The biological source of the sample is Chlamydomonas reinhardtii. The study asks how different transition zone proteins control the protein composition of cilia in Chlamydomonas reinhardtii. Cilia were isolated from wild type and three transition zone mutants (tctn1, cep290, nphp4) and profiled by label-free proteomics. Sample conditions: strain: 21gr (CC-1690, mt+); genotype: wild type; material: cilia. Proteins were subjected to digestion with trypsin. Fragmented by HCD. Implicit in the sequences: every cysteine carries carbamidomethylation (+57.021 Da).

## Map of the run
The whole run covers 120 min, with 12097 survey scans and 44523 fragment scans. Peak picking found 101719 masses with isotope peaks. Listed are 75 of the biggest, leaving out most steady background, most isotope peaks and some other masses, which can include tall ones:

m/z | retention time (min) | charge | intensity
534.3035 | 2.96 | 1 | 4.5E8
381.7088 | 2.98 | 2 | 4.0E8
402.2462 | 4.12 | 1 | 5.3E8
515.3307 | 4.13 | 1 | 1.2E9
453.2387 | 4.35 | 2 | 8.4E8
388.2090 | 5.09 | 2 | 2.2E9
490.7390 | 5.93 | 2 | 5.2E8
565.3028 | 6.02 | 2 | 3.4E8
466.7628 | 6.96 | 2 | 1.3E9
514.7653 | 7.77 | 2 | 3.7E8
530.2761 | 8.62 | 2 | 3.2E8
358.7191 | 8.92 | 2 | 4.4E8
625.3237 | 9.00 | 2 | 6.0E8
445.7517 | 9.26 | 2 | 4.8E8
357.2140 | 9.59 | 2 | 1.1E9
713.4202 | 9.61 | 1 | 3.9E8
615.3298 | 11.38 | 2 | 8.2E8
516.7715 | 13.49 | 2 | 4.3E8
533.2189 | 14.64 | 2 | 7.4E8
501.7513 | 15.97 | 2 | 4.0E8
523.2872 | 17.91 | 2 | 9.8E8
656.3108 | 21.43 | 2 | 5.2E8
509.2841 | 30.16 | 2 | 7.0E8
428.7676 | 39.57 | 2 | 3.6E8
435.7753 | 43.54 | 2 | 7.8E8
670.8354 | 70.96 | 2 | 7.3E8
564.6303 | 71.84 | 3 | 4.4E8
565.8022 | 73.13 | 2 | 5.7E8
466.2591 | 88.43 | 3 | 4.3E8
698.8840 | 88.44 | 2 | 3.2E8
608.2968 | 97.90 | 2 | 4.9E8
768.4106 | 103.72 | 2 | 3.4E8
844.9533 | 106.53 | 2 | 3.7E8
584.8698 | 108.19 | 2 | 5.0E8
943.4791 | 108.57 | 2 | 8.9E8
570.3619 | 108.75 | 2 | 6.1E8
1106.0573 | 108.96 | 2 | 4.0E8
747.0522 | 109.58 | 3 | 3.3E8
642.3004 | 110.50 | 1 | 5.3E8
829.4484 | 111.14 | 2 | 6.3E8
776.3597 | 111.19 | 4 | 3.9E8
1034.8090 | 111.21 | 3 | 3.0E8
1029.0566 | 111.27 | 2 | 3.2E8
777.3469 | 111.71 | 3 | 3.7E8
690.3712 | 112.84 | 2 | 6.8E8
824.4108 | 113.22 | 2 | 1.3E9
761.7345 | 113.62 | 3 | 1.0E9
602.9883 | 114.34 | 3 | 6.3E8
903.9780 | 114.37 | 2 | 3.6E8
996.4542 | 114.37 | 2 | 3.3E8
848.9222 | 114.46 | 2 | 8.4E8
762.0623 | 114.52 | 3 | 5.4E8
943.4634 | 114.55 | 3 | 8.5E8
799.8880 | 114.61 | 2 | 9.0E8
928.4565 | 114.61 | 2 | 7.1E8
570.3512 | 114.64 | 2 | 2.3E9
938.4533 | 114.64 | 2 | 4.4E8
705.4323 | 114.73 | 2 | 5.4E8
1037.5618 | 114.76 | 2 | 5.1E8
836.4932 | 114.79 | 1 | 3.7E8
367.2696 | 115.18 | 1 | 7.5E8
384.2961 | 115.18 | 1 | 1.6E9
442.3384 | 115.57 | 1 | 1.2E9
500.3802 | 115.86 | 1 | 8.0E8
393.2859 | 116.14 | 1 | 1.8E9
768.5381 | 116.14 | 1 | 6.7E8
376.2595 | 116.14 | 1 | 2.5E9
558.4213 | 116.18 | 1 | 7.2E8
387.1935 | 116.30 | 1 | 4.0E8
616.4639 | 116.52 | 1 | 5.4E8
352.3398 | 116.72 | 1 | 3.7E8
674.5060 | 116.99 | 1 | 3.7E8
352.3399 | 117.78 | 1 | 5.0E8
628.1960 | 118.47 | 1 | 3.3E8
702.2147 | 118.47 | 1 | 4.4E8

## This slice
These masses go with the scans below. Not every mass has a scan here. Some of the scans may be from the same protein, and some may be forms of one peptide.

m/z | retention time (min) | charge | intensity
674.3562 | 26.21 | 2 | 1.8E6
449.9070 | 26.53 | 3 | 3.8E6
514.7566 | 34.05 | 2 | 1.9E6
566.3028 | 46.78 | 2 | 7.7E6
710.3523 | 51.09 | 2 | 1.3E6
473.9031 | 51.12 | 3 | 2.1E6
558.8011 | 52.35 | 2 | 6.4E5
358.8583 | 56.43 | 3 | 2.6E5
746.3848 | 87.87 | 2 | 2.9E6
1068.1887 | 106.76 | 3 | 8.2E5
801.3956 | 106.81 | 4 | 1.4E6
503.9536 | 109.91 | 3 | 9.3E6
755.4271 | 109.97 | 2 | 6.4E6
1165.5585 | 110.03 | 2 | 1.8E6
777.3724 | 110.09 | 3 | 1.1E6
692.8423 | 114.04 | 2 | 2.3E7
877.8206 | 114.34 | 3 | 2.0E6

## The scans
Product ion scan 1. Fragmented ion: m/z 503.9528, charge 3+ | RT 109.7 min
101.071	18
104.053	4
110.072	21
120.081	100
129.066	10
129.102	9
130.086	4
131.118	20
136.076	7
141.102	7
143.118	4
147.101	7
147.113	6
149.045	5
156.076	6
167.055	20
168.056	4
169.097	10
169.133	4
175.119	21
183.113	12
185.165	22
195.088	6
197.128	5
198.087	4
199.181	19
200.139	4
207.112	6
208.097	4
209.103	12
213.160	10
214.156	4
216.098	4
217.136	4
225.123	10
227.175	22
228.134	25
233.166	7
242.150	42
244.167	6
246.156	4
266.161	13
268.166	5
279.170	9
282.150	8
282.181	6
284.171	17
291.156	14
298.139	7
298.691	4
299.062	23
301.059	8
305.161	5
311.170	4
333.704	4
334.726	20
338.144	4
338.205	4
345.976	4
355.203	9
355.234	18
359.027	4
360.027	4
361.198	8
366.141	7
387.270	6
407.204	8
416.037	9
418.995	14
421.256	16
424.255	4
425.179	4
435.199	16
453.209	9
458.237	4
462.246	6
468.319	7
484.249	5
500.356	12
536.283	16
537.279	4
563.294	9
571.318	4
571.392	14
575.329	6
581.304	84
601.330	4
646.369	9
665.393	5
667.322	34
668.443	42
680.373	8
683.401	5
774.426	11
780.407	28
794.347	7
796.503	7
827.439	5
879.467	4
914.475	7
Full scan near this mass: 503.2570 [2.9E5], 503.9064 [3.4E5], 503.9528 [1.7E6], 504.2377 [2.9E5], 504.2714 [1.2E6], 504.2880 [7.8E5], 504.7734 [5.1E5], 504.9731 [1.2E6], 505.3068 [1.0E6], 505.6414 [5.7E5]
Ion assignments:
* 101.071 = immonium Q
* 110.072 = immonium H
* 120.081 = immonium F
* 129.102 = y1-H2O
* 130.086 = y1-NH3
* 147.113 = y1
* 214.156 = a2
* 225.123 = b2-NH3
* 242.150 = b2
* 266.161 = y2-H2O
* 282.150 = y5-H2O^2
* 284.171 = y2
* 291.156 = y5^2
* 298.139 = int PEA
* 338.144 = int EAH
* 338.205 = b3-NH3
* 355.234 = b3
* 435.199 = int PEAH
* 468.319 = b4
* 484.249 = y4
* 563.294 = y5-H2O
* 581.304 = y5
* 665.393 = b6-H2O
* 680.373 = y6
* 683.401 = b6
* 827.439 = y7
* 914.475 = y8
Shortlist:
1. LQLLQSFVPEAHK (prob. 99%)
Protein: Calx-beta domain-containing protein (CHLRE_11g479600v5, A0A2K3D8M1)
Probably mixed in: GAVLMDVFR [z=2] - b2 129.066, y1 175.119, b3 228.134, y3 421.256, y4 536.283, y5 667.322, y6 780.407

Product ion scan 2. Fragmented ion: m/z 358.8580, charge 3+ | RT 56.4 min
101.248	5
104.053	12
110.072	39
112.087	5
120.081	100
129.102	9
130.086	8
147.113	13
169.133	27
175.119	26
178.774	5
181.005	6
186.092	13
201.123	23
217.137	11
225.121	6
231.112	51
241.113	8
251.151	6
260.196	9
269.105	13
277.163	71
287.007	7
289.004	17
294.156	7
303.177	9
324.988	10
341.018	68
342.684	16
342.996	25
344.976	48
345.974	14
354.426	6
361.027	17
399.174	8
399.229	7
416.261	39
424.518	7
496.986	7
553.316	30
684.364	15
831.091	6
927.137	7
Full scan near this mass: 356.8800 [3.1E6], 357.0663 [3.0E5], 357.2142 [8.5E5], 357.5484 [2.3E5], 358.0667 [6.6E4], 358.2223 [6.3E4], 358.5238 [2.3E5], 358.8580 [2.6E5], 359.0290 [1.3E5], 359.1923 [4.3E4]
Ion assignments: none made
Shortlist: not identified

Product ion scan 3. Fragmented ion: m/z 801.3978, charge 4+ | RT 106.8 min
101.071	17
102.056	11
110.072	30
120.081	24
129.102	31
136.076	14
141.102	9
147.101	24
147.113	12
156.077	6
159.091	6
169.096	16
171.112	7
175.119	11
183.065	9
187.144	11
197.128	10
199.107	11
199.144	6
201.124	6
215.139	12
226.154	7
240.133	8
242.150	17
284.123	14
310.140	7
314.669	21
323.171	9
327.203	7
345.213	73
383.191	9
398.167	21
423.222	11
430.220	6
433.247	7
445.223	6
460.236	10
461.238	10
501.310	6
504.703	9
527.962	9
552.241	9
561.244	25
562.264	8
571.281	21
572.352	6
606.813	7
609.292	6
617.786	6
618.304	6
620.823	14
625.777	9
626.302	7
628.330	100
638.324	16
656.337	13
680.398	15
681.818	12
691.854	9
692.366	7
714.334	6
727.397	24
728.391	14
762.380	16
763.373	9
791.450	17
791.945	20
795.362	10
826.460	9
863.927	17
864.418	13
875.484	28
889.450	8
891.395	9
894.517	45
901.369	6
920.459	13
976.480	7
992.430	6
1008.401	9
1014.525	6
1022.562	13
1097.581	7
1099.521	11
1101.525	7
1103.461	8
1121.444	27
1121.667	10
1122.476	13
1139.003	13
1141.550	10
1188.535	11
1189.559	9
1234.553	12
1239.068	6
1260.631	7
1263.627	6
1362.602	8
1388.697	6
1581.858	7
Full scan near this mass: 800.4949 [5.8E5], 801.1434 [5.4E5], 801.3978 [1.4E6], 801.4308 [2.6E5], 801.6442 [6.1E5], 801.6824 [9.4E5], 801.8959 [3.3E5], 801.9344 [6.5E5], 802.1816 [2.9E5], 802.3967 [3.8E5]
Ion assignments:
* 101.071 = immonium Q
* 102.056 = immonium E
* 110.072 = immonium H
* 129.102 = y1-H2O
* 136.076 = immonium Y
* 147.113 = y1
* 284.123 = int PAD
* 314.669 = y6^2
* 327.203 = y3-H2O
* 345.213 = y3
* 383.191 = int VPAD
* 460.236 = y4
* 552.241 = b12-H2O^2
* 561.244 = b12^2
* 617.786 = b13^2
* 628.330 = y6
* 681.818 = b14^2
* 727.397 = y7
* 763.373 = y15^2
* 826.460 = y8
* 863.927 = y18^2
* 891.395 = b10
* 920.459 = y19^2
* 992.430 = b11
* 1022.562 = y10-H2O
* 1097.581 = y11
* 1103.461 = b12-H2O
* 1139.003 = b24^2
* 1188.535 = b25^2
* 1234.553 = b13
* 1260.631 = y12
* 1362.602 = b14
Shortlist:
1. LPGAHGEGGDTELQLGSGGHAYGDVVVPADPTK as its M+1 isotope (prob. 98%)
Protein: Calx-beta domain-containing protein (CHLRE_11g479600v5, A0A2K3D8M1)

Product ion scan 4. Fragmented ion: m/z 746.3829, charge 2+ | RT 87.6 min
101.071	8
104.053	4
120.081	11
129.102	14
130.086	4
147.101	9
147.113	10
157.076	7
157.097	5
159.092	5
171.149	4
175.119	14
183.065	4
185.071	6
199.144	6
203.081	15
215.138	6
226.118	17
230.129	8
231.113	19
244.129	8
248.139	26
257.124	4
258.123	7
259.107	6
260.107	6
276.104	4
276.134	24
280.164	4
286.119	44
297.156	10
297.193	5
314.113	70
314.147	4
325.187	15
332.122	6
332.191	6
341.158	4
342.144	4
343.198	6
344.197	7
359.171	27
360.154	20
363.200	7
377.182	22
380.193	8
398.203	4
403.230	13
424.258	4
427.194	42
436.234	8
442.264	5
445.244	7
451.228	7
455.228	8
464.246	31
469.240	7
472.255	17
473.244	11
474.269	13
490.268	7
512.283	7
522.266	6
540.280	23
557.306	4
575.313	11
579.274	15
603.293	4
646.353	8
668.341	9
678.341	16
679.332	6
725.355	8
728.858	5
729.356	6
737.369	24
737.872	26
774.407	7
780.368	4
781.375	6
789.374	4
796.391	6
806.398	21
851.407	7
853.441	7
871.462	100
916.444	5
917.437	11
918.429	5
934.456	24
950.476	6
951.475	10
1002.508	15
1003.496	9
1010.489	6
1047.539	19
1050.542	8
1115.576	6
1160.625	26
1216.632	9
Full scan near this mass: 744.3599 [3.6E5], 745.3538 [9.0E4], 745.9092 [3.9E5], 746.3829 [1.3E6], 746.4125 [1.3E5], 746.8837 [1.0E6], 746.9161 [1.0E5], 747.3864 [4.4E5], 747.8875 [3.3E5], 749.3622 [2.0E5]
Ion assignments:
* 101.071 = a1
* 104.053 = immonium M
* 120.081 = immonium F
* 129.102 = y1-H2O
* 130.086 = y1-NH3
* 147.113 = y1
* 226.118 = int PGA
* 244.129 = int AAT
* 248.139 = a2
* 257.124 = int AGQ
* 258.123 = b2-H2O
* 259.107 = b2-NH3
* 276.134 = b2
* 297.156 = int PGAA
* 332.191 = y3
* 359.171 = b3-H2O
* 360.154 = b3-NH3
* 377.182 = b3
* 398.203 = int PGAAT
* 403.230 = y4
* 436.234 = y10^2
* 469.240 = int PGAATA
* 472.255 = b4-H2O
* 473.244 = b4-NH3
* 474.269 = y5
* 490.268 = b4
* 557.306 = y6-H2O
* 575.313 = y6
* 603.293 = b5-H2O
* 646.353 = y7
* 737.369 = prec-H2O^2
* 737.872 = prec-NH3^2
* 774.407 = y9
* 853.441 = y10-H2O
* 871.462 = y10
* 1002.508 = y11
* 1115.576 = y12
* 1216.632 = y13
Shortlist:
1. QFTLMPGAATAAGQK (prob. 99%)
Protein: Calx-beta domain-containing protein (CHLRE_11g479600v5, A0A2K3D8M1)

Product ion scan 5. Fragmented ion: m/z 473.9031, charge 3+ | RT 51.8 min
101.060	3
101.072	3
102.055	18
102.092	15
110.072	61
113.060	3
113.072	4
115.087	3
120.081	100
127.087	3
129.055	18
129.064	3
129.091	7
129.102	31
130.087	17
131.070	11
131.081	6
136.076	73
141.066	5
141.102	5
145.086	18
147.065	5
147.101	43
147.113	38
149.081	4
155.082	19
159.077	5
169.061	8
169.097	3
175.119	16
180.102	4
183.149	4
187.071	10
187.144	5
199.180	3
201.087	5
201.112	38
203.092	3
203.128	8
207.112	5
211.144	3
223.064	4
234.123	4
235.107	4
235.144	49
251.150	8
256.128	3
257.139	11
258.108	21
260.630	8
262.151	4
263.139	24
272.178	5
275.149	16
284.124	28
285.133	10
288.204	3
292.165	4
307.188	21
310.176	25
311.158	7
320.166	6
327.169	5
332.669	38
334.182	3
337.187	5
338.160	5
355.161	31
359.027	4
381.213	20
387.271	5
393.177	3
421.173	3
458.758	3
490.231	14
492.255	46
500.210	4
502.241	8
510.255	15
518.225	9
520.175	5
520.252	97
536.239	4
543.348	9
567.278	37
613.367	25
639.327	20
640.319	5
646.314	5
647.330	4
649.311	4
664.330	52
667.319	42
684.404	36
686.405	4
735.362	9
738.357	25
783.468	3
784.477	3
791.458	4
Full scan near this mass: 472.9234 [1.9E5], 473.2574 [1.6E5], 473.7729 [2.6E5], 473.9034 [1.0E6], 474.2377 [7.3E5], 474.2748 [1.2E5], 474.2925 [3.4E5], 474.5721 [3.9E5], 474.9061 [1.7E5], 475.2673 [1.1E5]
Ion assignments:
* 102.055 = a1
* 110.072 = immonium H
* 120.081 = immonium F
* 127.087 = int PG-CO
* 129.102 = y1-H2O
* 130.087 = y1-NH3
* 136.076 = immonium Y
* 141.102 = int AP-CO
* 147.113 = y1
* 155.082 = int PG
* 159.077 = a2
* 169.061 = b2-H2O
* 169.097 = int AP
* 187.071 = b2
* 201.087 = int EA
* 207.112 = int AY-CO
* 235.107 = int AY
* 251.150 = int LH
* 257.139 = int HF-CO
* 258.108 = int GEA
* 260.630 = b5-H2O^2
* 284.124 = int PGE
* 285.133 = int HF
* 292.165 = y2-H2O
* 310.176 = y2
* 332.669 = y6^2
* 355.161 = int APGE
* 381.213 = y3
* 421.173 = int GEAY
* 510.255 = y4
* 518.225 = int PGEAY
* 567.278 = y5
* 646.314 = y6-H2O
* 664.330 = y6
* 667.319 = b6-H2O
* 735.362 = y7
* 738.357 = b7-H2O
Shortlist:
1. EGTLHFAPGEAYK (prob. 99%)
Protein: Calx-beta domain-containing protein (CHLRE_11g479600v5, A0A2K3D8M1)

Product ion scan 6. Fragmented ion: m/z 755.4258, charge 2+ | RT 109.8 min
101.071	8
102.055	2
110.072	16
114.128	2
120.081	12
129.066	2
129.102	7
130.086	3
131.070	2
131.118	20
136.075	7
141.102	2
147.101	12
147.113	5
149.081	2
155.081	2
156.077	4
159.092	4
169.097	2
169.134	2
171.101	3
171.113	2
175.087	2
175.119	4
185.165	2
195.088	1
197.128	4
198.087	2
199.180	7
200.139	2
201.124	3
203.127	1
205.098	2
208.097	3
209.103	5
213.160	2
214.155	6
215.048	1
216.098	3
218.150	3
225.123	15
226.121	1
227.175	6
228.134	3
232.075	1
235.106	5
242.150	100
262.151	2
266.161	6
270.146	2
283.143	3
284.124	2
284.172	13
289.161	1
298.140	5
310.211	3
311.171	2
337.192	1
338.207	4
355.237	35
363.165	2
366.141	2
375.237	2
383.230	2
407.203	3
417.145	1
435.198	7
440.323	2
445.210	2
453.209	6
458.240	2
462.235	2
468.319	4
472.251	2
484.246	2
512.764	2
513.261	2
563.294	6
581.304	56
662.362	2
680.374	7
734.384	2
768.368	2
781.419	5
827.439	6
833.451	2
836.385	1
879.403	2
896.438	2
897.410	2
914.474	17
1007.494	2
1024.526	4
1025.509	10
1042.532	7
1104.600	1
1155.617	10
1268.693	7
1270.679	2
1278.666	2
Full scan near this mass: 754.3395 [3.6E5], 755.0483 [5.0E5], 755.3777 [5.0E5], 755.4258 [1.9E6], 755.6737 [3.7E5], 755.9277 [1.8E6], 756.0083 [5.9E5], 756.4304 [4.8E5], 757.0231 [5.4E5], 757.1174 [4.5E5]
Same neutral mass as scan 1, at another charge and at about the same time. Shared peaks include that scan's b3, b4, y1, y2, y5, y6, y7 and y8.
Ion assignments:
* 101.071 = immonium Q
* 102.055 = immonium E
* 110.072 = immonium H
* 120.081 = immonium F
* 129.102 = y1-H2O
* 130.086 = y1-NH3
* 147.113 = y1
* 169.134 = int VP-CO
* 197.128 = int VP
* 198.087 = int QS-H2O
* 199.180 = int LL-CO
* 209.103 = int AH
* 214.155 = a2
* 216.098 = int QS
* 225.123 = b2-NH3
* 227.175 = int LL
* 235.106 = int SF
* 242.150 = b2
* 266.161 = y2-H2O
* 284.172 = y2
* 298.140 = int PEA
* 338.207 = b3-NH3
* 355.237 = b3
* 363.165 = int QSF
* 435.198 = int PEAH
* 440.323 = a4
* 462.235 = int QSFV
* 468.319 = b4
* 512.764 = y9-H2O^2
* 513.261 = y9-NH3^2
* 563.294 = y5-H2O
* 581.304 = y5
* 662.362 = y6-H2O
* 680.374 = y6
* 827.439 = y7
* 914.474 = y8
* 1024.526 = y9-H2O
* 1025.509 = y9-NH3
* 1042.532 = y9
* 1155.617 = y10
* 1268.693 = y11
Shortlist:
1. LQLLQSFVPEAHK (prob. 99%)
Protein: Calx-beta domain-containing protein (CHLRE_11g479600v5, A0A2K3D8M1)

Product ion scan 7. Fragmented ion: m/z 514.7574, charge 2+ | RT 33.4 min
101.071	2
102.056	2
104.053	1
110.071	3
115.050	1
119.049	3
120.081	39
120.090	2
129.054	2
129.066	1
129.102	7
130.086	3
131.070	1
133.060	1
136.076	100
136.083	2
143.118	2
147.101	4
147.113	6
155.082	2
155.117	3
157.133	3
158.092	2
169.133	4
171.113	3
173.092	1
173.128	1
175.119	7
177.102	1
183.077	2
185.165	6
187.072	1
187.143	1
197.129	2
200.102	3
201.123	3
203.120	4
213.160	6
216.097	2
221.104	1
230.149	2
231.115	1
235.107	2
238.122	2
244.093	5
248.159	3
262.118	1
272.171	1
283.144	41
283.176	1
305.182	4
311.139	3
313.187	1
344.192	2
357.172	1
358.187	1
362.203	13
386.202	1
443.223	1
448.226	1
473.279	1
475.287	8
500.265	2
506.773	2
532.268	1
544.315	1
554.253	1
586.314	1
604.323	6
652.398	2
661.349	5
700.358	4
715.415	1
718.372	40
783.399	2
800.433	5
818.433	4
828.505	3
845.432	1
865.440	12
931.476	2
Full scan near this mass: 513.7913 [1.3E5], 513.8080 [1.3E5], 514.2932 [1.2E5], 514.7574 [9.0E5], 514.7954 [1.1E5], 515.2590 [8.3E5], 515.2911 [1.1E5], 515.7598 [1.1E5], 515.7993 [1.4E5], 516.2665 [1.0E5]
Ion assignments:
* 102.056 = immonium E
* 115.050 = int GG
* 120.081 = immonium F
* 129.102 = y1-H2O
* 130.086 = y1-NH3
* 136.076 = immonium Y
* 143.118 = int LG-CO
* 147.113 = y1
* 171.113 = int LG
* 187.072 = int GE
* 216.097 = int GGT
* 230.149 = y2-H2O
* 244.093 = int GGE
* 248.159 = y2
* 262.118 = int FGG
* 283.144 = a2
* 305.182 = y3
* 311.139 = b2
* 344.192 = y4-H2O
* 362.203 = y4
* 475.287 = y5
* 586.314 = y6-H2O
* 604.323 = y6
* 661.349 = y7
* 700.358 = y8-H2O
* 718.372 = y8
* 865.440 = y9
Shortlist:
1. YFGGELGGTK (prob. 99%)
Protein: Calx-beta domain-containing protein (CHLRE_11g479600v5, A0A2K3D8M1)

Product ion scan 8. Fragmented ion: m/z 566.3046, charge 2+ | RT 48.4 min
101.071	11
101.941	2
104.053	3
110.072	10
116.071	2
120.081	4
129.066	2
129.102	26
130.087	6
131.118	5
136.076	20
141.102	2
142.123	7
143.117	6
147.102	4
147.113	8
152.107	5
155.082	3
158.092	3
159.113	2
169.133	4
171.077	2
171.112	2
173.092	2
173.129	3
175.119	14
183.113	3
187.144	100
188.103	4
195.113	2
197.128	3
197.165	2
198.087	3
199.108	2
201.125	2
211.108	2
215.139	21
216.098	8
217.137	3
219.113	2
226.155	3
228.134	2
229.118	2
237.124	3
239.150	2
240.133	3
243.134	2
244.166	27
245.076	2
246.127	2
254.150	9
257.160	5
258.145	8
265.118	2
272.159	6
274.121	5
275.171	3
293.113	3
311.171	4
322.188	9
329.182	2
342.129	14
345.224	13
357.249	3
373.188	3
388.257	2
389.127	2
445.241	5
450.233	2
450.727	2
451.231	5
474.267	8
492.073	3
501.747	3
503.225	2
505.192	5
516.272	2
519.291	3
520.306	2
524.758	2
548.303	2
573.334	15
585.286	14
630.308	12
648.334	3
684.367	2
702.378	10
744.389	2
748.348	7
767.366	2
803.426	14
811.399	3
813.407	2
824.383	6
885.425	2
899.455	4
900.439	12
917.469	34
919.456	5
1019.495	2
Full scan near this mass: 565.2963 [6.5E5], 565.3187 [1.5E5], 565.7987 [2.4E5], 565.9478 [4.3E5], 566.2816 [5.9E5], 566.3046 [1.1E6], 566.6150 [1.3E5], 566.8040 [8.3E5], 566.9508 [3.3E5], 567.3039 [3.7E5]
Ion assignments:
* 143.117 = int GL-CO
* 158.092 = y1-NH3
* 171.112 = int GL
* 175.119 = y1
* 187.144 = a2
* 188.103 = int NT-CO
* 197.128 = b2-H2O
* 198.087 = int NT-H2O
* 201.125 = int EV-CO
* 211.108 = int EV-H2O
* 215.139 = b2
* 216.098 = int NT
* 228.134 = int LN
* 229.118 = int EV
* 311.171 = b3-H2O
* 329.182 = b3
* 345.224 = y3
* 450.233 = y8-H2O^2
* 450.727 = y8-NH3^2
* 474.267 = y4
* 573.334 = y5
* 684.367 = y6-H2O
* 702.378 = y6
* 803.426 = y7
* 899.455 = y8-H2O
* 900.439 = y8-NH3
* 917.469 = y8
Shortlist:
1. TLNTEVEGLR (prob. 99%)
Protein: Uncharacterized protein (CHLRE_09g407750v5, A8J7T8)

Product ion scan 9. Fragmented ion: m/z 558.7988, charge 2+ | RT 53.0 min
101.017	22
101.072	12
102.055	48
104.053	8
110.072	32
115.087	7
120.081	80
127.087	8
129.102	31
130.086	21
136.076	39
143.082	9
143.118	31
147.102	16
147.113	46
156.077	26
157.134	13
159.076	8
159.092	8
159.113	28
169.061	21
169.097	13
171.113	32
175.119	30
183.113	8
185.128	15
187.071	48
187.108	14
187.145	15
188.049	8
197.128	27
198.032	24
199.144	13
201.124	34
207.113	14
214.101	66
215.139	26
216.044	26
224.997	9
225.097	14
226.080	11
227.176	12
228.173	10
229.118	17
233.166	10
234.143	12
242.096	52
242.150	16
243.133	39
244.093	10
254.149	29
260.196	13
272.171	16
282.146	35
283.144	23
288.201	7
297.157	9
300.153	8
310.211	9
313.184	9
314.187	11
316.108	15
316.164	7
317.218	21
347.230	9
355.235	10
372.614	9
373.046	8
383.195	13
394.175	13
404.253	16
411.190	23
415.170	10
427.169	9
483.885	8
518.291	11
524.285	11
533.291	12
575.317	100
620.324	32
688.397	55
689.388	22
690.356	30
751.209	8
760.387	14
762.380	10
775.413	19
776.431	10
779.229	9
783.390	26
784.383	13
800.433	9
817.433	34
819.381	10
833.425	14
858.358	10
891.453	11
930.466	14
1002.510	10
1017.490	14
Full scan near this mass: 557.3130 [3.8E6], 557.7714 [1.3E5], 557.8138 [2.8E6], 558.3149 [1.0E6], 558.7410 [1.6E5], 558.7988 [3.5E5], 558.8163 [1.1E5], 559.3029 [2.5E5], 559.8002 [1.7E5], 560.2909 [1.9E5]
Ion assignments:
* 102.055 = a1
* 129.102 = y1-H2O
* 130.086 = y1-NH3
* 147.113 = y1
* 159.076 = a2
* 169.061 = b2-H2O
* 187.071 = b2
* 260.196 = y2
* 282.146 = b3-H2O
* 300.153 = b3
* 347.230 = y3
* 404.253 = y4
* 411.190 = b4-H2O
* 518.291 = y5
* 575.317 = y6
* 688.397 = y7
* 817.433 = y8
Shortlist:
1. EGLELGNGSIK (prob. 99%)
Protein: Calx-beta domain-containing protein (CHLRE_11g479600v5, A0A2K3D8M1)

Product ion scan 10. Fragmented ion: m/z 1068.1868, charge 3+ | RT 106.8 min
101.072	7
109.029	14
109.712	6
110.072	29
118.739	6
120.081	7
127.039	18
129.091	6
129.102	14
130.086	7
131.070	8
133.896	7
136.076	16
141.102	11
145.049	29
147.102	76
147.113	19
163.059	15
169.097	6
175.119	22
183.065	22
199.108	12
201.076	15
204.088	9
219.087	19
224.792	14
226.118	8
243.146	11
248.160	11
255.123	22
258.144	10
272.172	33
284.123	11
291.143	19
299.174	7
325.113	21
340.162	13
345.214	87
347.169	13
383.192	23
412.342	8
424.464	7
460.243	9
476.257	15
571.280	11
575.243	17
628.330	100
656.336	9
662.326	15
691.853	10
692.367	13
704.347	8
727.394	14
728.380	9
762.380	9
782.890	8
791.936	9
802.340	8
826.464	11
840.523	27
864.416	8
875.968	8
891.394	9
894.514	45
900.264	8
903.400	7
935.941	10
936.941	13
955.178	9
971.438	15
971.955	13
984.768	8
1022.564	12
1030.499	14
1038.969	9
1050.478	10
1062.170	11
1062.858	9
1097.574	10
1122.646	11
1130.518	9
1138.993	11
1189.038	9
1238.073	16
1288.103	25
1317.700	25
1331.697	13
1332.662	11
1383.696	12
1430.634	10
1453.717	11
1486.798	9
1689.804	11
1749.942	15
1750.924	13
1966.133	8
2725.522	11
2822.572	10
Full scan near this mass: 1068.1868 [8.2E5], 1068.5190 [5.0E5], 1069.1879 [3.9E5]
Ion assignments:
* 101.072 = immonium Q
* 110.072 = immonium H
* 129.102 = y1-H2O
* 130.086 = y1-NH3
* 136.076 = immonium Y
* 147.113 = y1
* 226.118 = int PGA
* 248.160 = y2
* 258.144 = b6-H2O^2
* 284.123 = int PAD
* 345.214 = y3
* 383.192 = int VPAD
* 460.243 = y4
* 476.257 = b5
* 628.330 = y6
* 662.326 = b7
* 727.394 = y7
* 782.890 = y16-H2O^2
* 826.464 = y8
* 891.394 = b10
* 935.941 = b20^2
* 971.438 = b21^2
* 1022.564 = y10-H2O
* 1062.170 = prec-NH3^3
* 1097.574 = y11
* 1130.518 = b24-NH3^2
* 1138.993 = b24^2
* 1238.073 = b26^2
* 1331.697 = y13
Shortlist:
1. LPGAHGEGGDTELQLGSGGHAYGDVVVPADPTK as its M+1 isotope (prob. 80%)
2. LPGAHGEGGDTELQ[Deamidated]LGSGGHAYGDVVVPADPTK (prob. 10%)
Either deamidation, or the instrument picked a heavier isotope.
Protein: Calx-beta domain-containing protein (CHLRE_11g479600v5, A0A2K3D8M1)

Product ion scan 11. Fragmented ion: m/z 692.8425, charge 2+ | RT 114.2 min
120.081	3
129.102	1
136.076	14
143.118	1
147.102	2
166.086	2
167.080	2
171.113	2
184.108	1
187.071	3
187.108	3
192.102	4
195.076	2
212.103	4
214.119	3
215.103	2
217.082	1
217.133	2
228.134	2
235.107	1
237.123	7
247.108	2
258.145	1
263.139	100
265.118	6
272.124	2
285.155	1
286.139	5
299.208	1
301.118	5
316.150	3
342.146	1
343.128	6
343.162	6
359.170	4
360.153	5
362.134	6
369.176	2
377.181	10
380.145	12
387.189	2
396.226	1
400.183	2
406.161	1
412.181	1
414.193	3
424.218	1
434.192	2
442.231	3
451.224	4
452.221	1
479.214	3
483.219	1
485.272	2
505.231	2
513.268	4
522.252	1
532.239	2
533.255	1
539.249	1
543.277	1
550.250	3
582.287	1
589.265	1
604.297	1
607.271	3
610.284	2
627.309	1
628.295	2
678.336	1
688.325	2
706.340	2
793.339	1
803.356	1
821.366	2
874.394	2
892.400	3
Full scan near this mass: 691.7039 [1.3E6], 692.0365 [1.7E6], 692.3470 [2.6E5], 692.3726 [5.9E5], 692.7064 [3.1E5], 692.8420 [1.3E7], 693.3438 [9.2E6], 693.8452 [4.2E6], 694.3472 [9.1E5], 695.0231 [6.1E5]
Ion assignments: none made
Shortlist: unknown

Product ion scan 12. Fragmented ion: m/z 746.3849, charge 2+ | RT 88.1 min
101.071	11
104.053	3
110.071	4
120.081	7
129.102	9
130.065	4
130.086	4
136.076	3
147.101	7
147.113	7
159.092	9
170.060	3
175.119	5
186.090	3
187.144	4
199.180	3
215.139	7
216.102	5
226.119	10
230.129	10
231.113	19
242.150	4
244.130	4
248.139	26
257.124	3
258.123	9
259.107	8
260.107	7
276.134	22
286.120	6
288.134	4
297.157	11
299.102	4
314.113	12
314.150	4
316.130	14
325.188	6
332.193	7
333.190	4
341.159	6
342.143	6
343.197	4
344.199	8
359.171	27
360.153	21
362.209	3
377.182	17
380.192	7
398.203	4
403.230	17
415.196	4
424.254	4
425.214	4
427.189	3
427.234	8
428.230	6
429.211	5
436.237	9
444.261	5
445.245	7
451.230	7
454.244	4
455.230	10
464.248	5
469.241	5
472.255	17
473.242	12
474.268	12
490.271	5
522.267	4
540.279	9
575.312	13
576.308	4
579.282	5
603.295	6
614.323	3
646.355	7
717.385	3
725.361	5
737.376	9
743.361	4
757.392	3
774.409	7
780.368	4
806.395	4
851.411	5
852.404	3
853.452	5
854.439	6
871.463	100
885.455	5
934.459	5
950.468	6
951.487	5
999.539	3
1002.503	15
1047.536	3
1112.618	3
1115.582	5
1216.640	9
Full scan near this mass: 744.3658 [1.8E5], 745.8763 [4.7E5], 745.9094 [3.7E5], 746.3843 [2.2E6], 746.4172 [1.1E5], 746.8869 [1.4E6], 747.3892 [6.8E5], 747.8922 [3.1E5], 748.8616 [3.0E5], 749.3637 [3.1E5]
The same precursor as scan 4. Shared peaks include scan 4's y6, y7, y9, y10, y10^2, y11, y12 and y13.
Ion assignments:
* 101.071 = a1
* 104.053 = immonium M
* 120.081 = immonium F
* 129.102 = y1-H2O
* 130.086 = y1-NH3
* 147.113 = y1
* 187.144 = int TL-CO
* 215.139 = int TL
* 226.119 = int PGA
* 244.130 = int AAT
* 248.139 = a2
* 257.124 = int AGQ
* 258.123 = b2-H2O
* 259.107 = b2-NH3
* 276.134 = b2
* 286.120 = int MPG
* 297.157 = int PGAA
* 332.193 = y3
* 344.199 = int FTL-H2O
* 359.171 = b3-H2O
* 360.153 = b3-NH3
* 362.209 = int FTL
* 377.182 = b3
* 398.203 = int PGAAT
* 403.230 = y4
* 427.234 = y10-H2O^2
* 436.237 = y10^2
* 469.241 = int PGAATA
* 472.255 = b4-H2O
* 473.242 = b4-NH3
* 474.268 = y5
* 490.271 = b4
* 575.312 = y6
* 603.295 = b5-H2O
* 646.355 = y7
* 717.385 = y8
* 737.376 = prec-H2O^2
* 757.392 = y9-NH3
* 774.409 = y9
* 853.452 = y10-H2O
* 854.439 = y10-NH3
* 871.463 = y10
* 1002.503 = y11
* 1115.582 = y12
* 1216.640 = y13
Shortlist:
1. QFTLMPGAATAAGQK (prob. 99%)
Protein: Calx-beta domain-containing protein (CHLRE_11g479600v5, A0A2K3D8M1)

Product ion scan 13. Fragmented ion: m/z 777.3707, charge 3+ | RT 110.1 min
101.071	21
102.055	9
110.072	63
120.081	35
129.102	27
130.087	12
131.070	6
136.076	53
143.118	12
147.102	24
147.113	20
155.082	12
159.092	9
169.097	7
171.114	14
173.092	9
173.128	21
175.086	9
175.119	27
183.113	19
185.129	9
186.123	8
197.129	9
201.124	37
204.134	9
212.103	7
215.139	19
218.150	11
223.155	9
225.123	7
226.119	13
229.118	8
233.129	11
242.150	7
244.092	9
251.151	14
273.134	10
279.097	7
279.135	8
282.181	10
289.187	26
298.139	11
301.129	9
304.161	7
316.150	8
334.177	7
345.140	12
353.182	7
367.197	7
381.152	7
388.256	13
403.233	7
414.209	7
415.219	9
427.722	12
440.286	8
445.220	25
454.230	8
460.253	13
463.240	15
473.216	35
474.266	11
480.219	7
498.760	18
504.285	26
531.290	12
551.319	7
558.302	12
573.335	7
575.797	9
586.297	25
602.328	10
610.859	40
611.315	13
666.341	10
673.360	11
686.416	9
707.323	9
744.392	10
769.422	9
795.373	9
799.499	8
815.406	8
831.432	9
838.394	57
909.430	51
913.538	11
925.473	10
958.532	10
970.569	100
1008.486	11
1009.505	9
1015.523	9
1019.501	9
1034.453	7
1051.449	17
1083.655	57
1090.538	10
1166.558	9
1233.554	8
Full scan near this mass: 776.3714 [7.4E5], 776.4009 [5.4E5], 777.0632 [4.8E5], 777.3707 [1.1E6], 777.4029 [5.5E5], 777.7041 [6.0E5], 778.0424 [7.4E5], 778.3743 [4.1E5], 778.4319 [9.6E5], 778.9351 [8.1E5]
Ion assignments:
* 101.071 = immonium Q
* 102.055 = immonium E
* 129.102 = y1-H2O
* 130.087 = y1-NH3
* 136.076 = immonium Y
* 147.113 = y1
* 173.128 = a2
* 183.113 = b2-H2O
* 201.124 = b2
* 218.150 = y2
* 242.150 = int AVA
* 244.092 = int AGD
* 282.181 = b3-H2O
* 289.187 = y3
* 298.139 = int TVD-H2O
* 316.150 = int TVD
* 334.177 = int YVA
* 345.140 = int TQD
* 388.256 = y4
* 415.219 = b4
* 551.319 = y5
* 666.341 = y6
* 707.323 = b6
* 838.394 = y8
* 909.430 = y9
* 1051.449 = b9
* 1166.558 = y12
* 1233.554 = b11-H2O
Shortlist:
1. VTVDYETQDLSAVAGDDYVAAK (prob. 99%)
Protein: Calx-beta domain-containing protein (CHLRE_11g479600v5, A0A2K3D8M1)
Probably mixed in: LAAQQAAEAAAATAASTSAAAAGGAAGK [z=3] - b2 185.129, y2 204.134, y5 403.233, y6 460.253, y7 531.290, y8 602.328, y9 673.360, y11 831.432, b10 925.473

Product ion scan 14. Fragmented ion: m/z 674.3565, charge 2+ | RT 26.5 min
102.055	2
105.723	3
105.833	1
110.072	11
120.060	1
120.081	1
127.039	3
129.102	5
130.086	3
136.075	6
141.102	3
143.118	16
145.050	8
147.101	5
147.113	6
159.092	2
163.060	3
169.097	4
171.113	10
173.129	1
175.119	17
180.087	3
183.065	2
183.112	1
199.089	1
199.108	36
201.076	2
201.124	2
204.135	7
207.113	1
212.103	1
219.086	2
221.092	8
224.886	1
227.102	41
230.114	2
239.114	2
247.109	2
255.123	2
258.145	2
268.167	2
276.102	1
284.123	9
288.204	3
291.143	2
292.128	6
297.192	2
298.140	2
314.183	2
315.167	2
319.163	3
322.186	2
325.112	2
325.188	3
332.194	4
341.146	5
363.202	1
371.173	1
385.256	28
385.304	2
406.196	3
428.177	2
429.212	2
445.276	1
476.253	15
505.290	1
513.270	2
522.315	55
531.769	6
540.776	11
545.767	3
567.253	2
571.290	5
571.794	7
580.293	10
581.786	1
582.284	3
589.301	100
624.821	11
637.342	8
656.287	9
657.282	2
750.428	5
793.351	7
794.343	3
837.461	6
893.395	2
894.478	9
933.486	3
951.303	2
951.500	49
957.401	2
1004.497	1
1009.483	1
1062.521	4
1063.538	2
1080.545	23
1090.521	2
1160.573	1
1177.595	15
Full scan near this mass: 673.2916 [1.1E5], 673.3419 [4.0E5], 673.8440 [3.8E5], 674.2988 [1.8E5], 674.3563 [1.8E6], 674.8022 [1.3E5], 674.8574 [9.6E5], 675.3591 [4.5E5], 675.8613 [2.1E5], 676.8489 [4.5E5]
Ion assignments:
* 102.055 = immonium E
* 110.072 = immonium H
* 141.102 = int AP-CO
* 143.118 = a2
* 169.097 = int AP
* 171.113 = b2
* 173.129 = int SL-CO
* 175.119 = y1
* 183.112 = int SL-H2O
* 199.108 = int PE-CO
* 201.124 = int SL
* 227.102 = int PE
* 258.145 = int GSL
* 268.167 = b3
* 284.123 = int PEG
* 288.204 = y2
* 298.140 = int APE
* 315.167 = int GGSL
* 341.146 = int PEGG
* 385.256 = y3
* 428.177 = int PEGGS
* 476.253 = y9^2
* 505.290 = y4-NH3
* 522.315 = y4
* 531.769 = y10-H2O^2
* 540.776 = y10^2
* 580.293 = y11-H2O^2
* 589.301 = y11^2
* 624.821 = y12^2
* 637.342 = y5
* 750.428 = y6
* 837.461 = y7
* 894.478 = y8
* 933.486 = y9-H2O
* 951.500 = y9
* 1080.545 = y10
* 1160.573 = y11-NH3
* 1177.595 = y11
Shortlist:
1. VAPEGGSLDHPLR (prob. 99%)
Protein: Calx-beta domain-containing protein (CHLRE_11g479600v5, A0A2K3D8M1)

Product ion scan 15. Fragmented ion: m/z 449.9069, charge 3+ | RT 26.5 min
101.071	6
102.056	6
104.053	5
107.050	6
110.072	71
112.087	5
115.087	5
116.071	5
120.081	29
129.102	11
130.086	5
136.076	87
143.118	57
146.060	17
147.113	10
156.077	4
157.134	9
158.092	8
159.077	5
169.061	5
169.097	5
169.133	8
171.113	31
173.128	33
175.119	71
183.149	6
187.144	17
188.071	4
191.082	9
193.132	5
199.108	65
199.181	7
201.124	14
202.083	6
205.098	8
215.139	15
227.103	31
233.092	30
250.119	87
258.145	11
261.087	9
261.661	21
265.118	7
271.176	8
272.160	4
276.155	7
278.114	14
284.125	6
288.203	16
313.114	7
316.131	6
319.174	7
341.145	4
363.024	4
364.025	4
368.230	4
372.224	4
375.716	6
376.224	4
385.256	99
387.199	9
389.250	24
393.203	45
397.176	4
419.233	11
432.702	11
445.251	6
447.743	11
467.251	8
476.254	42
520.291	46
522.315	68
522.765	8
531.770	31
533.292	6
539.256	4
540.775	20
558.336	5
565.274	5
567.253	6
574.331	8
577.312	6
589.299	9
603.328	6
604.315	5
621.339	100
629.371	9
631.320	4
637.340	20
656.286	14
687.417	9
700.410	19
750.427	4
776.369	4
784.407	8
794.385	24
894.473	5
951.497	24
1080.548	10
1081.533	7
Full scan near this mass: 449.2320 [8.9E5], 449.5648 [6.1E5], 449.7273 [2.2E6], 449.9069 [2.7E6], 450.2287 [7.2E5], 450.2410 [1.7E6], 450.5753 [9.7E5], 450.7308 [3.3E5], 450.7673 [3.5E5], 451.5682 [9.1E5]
Same neutral mass as scan 14, at another charge and at about the same time. The peaks in common include scan 14's y5, y6, y8, y9, y9^2, y10, y10^2 and y11^2.
Ion assignments:
* 102.056 = immonium E
* 110.072 = immonium H
* 112.087 = immonium R-NH3
* 143.118 = a2
* 158.092 = y1-NH3
* 171.113 = b2
* 175.119 = y1
* 193.132 = y3^2
* 202.083 = int GGS
* 258.145 = int GSL
* 261.661 = y4^2
* 271.176 = y2-NH3
* 284.125 = int PEG
* 288.203 = y2
* 319.174 = y5^2
* 341.145 = int PEGG
* 368.230 = y3-NH3
* 375.716 = y6^2
* 385.256 = y3
* 393.203 = y11^3
* 419.233 = y7^2
* 447.743 = y8^2
* 467.251 = y9-H2O^2
* 476.254 = y9^2
* 522.315 = y4
* 531.770 = y10-H2O^2
* 540.775 = y10^2
* 589.299 = y11^2
* 637.340 = y5
* 750.427 = y6
* 894.473 = y8
* 951.497 = y9
* 1080.548 = y10
Shortlist:
1. VAPEGGSLDHPLR (prob. 99%)
Protein: Calx-beta domain-containing protein (CHLRE_11g479600v5, A0A2K3D8M1)

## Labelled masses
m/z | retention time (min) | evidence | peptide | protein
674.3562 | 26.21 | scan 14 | VAPEGGSLDHPLR | Calx-beta domain-containing protein (A0A2K3D8M1)
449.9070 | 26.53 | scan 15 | VAPEGGSLDHPLR | Calx-beta domain-containing protein (A0A2K3D8M1)
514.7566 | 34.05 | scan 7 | YFGGELGGTK | Calx-beta domain-containing protein (A0A2K3D8M1)
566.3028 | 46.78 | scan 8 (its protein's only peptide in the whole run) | TLNTEVEGLR | Uncharacterized protein (A8J7T8) (rests on one peptide)
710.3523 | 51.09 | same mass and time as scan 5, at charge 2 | EGTLHFAPGEAYK | Calx-beta domain-containing protein (A0A2K3D8M1)
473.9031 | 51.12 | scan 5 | EGTLHFAPGEAYK | Calx-beta domain-containing protein (A0A2K3D8M1)
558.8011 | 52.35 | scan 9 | EGLELGNGSIK | Calx-beta domain-containing protein (A0A2K3D8M1)
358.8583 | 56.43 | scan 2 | unknown | -
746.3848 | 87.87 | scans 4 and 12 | QFTLMPGAATAAGQK | Calx-beta domain-containing protein (A0A2K3D8M1)
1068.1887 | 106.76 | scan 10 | LPGAHGEGGDTELQLGSGGHAYGDVVVPADPTK as its M+1 isotope (uncertain) | Calx-beta domain-containing protein (A0A2K3D8M1)
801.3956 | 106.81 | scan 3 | LPGAHGEGGDTELQLGSGGHAYGDVVVPADPTK as its M+1 isotope | Calx-beta domain-containing protein (A0A2K3D8M1)
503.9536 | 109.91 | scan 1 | LQLLQSFVPEAHK | Calx-beta domain-containing protein (A0A2K3D8M1)
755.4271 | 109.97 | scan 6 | LQLLQSFVPEAHK | Calx-beta domain-containing protein (A0A2K3D8M1)
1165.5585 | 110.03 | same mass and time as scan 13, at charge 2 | VTVDYETQDLSAVAGDDYVAAK | Calx-beta domain-containing protein (A0A2K3D8M1)
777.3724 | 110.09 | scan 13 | VTVDYETQDLSAVAGDDYVAAK | Calx-beta domain-containing protein (A0A2K3D8M1)
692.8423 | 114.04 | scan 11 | unknown | -
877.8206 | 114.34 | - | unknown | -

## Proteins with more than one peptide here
- Scans 1, 3, 4, 5, 6, 7, 9, 10, 12, 13, 14 and 15: 8 peptides of Calx-beta domain-containing protein (CHLRE_11g479600v5, A0A2K3D8M1). These scans cover residues 260-292, 318-330, 350-362, 449-470, 486-498, 527-552 and 758-767 of its 796 residues.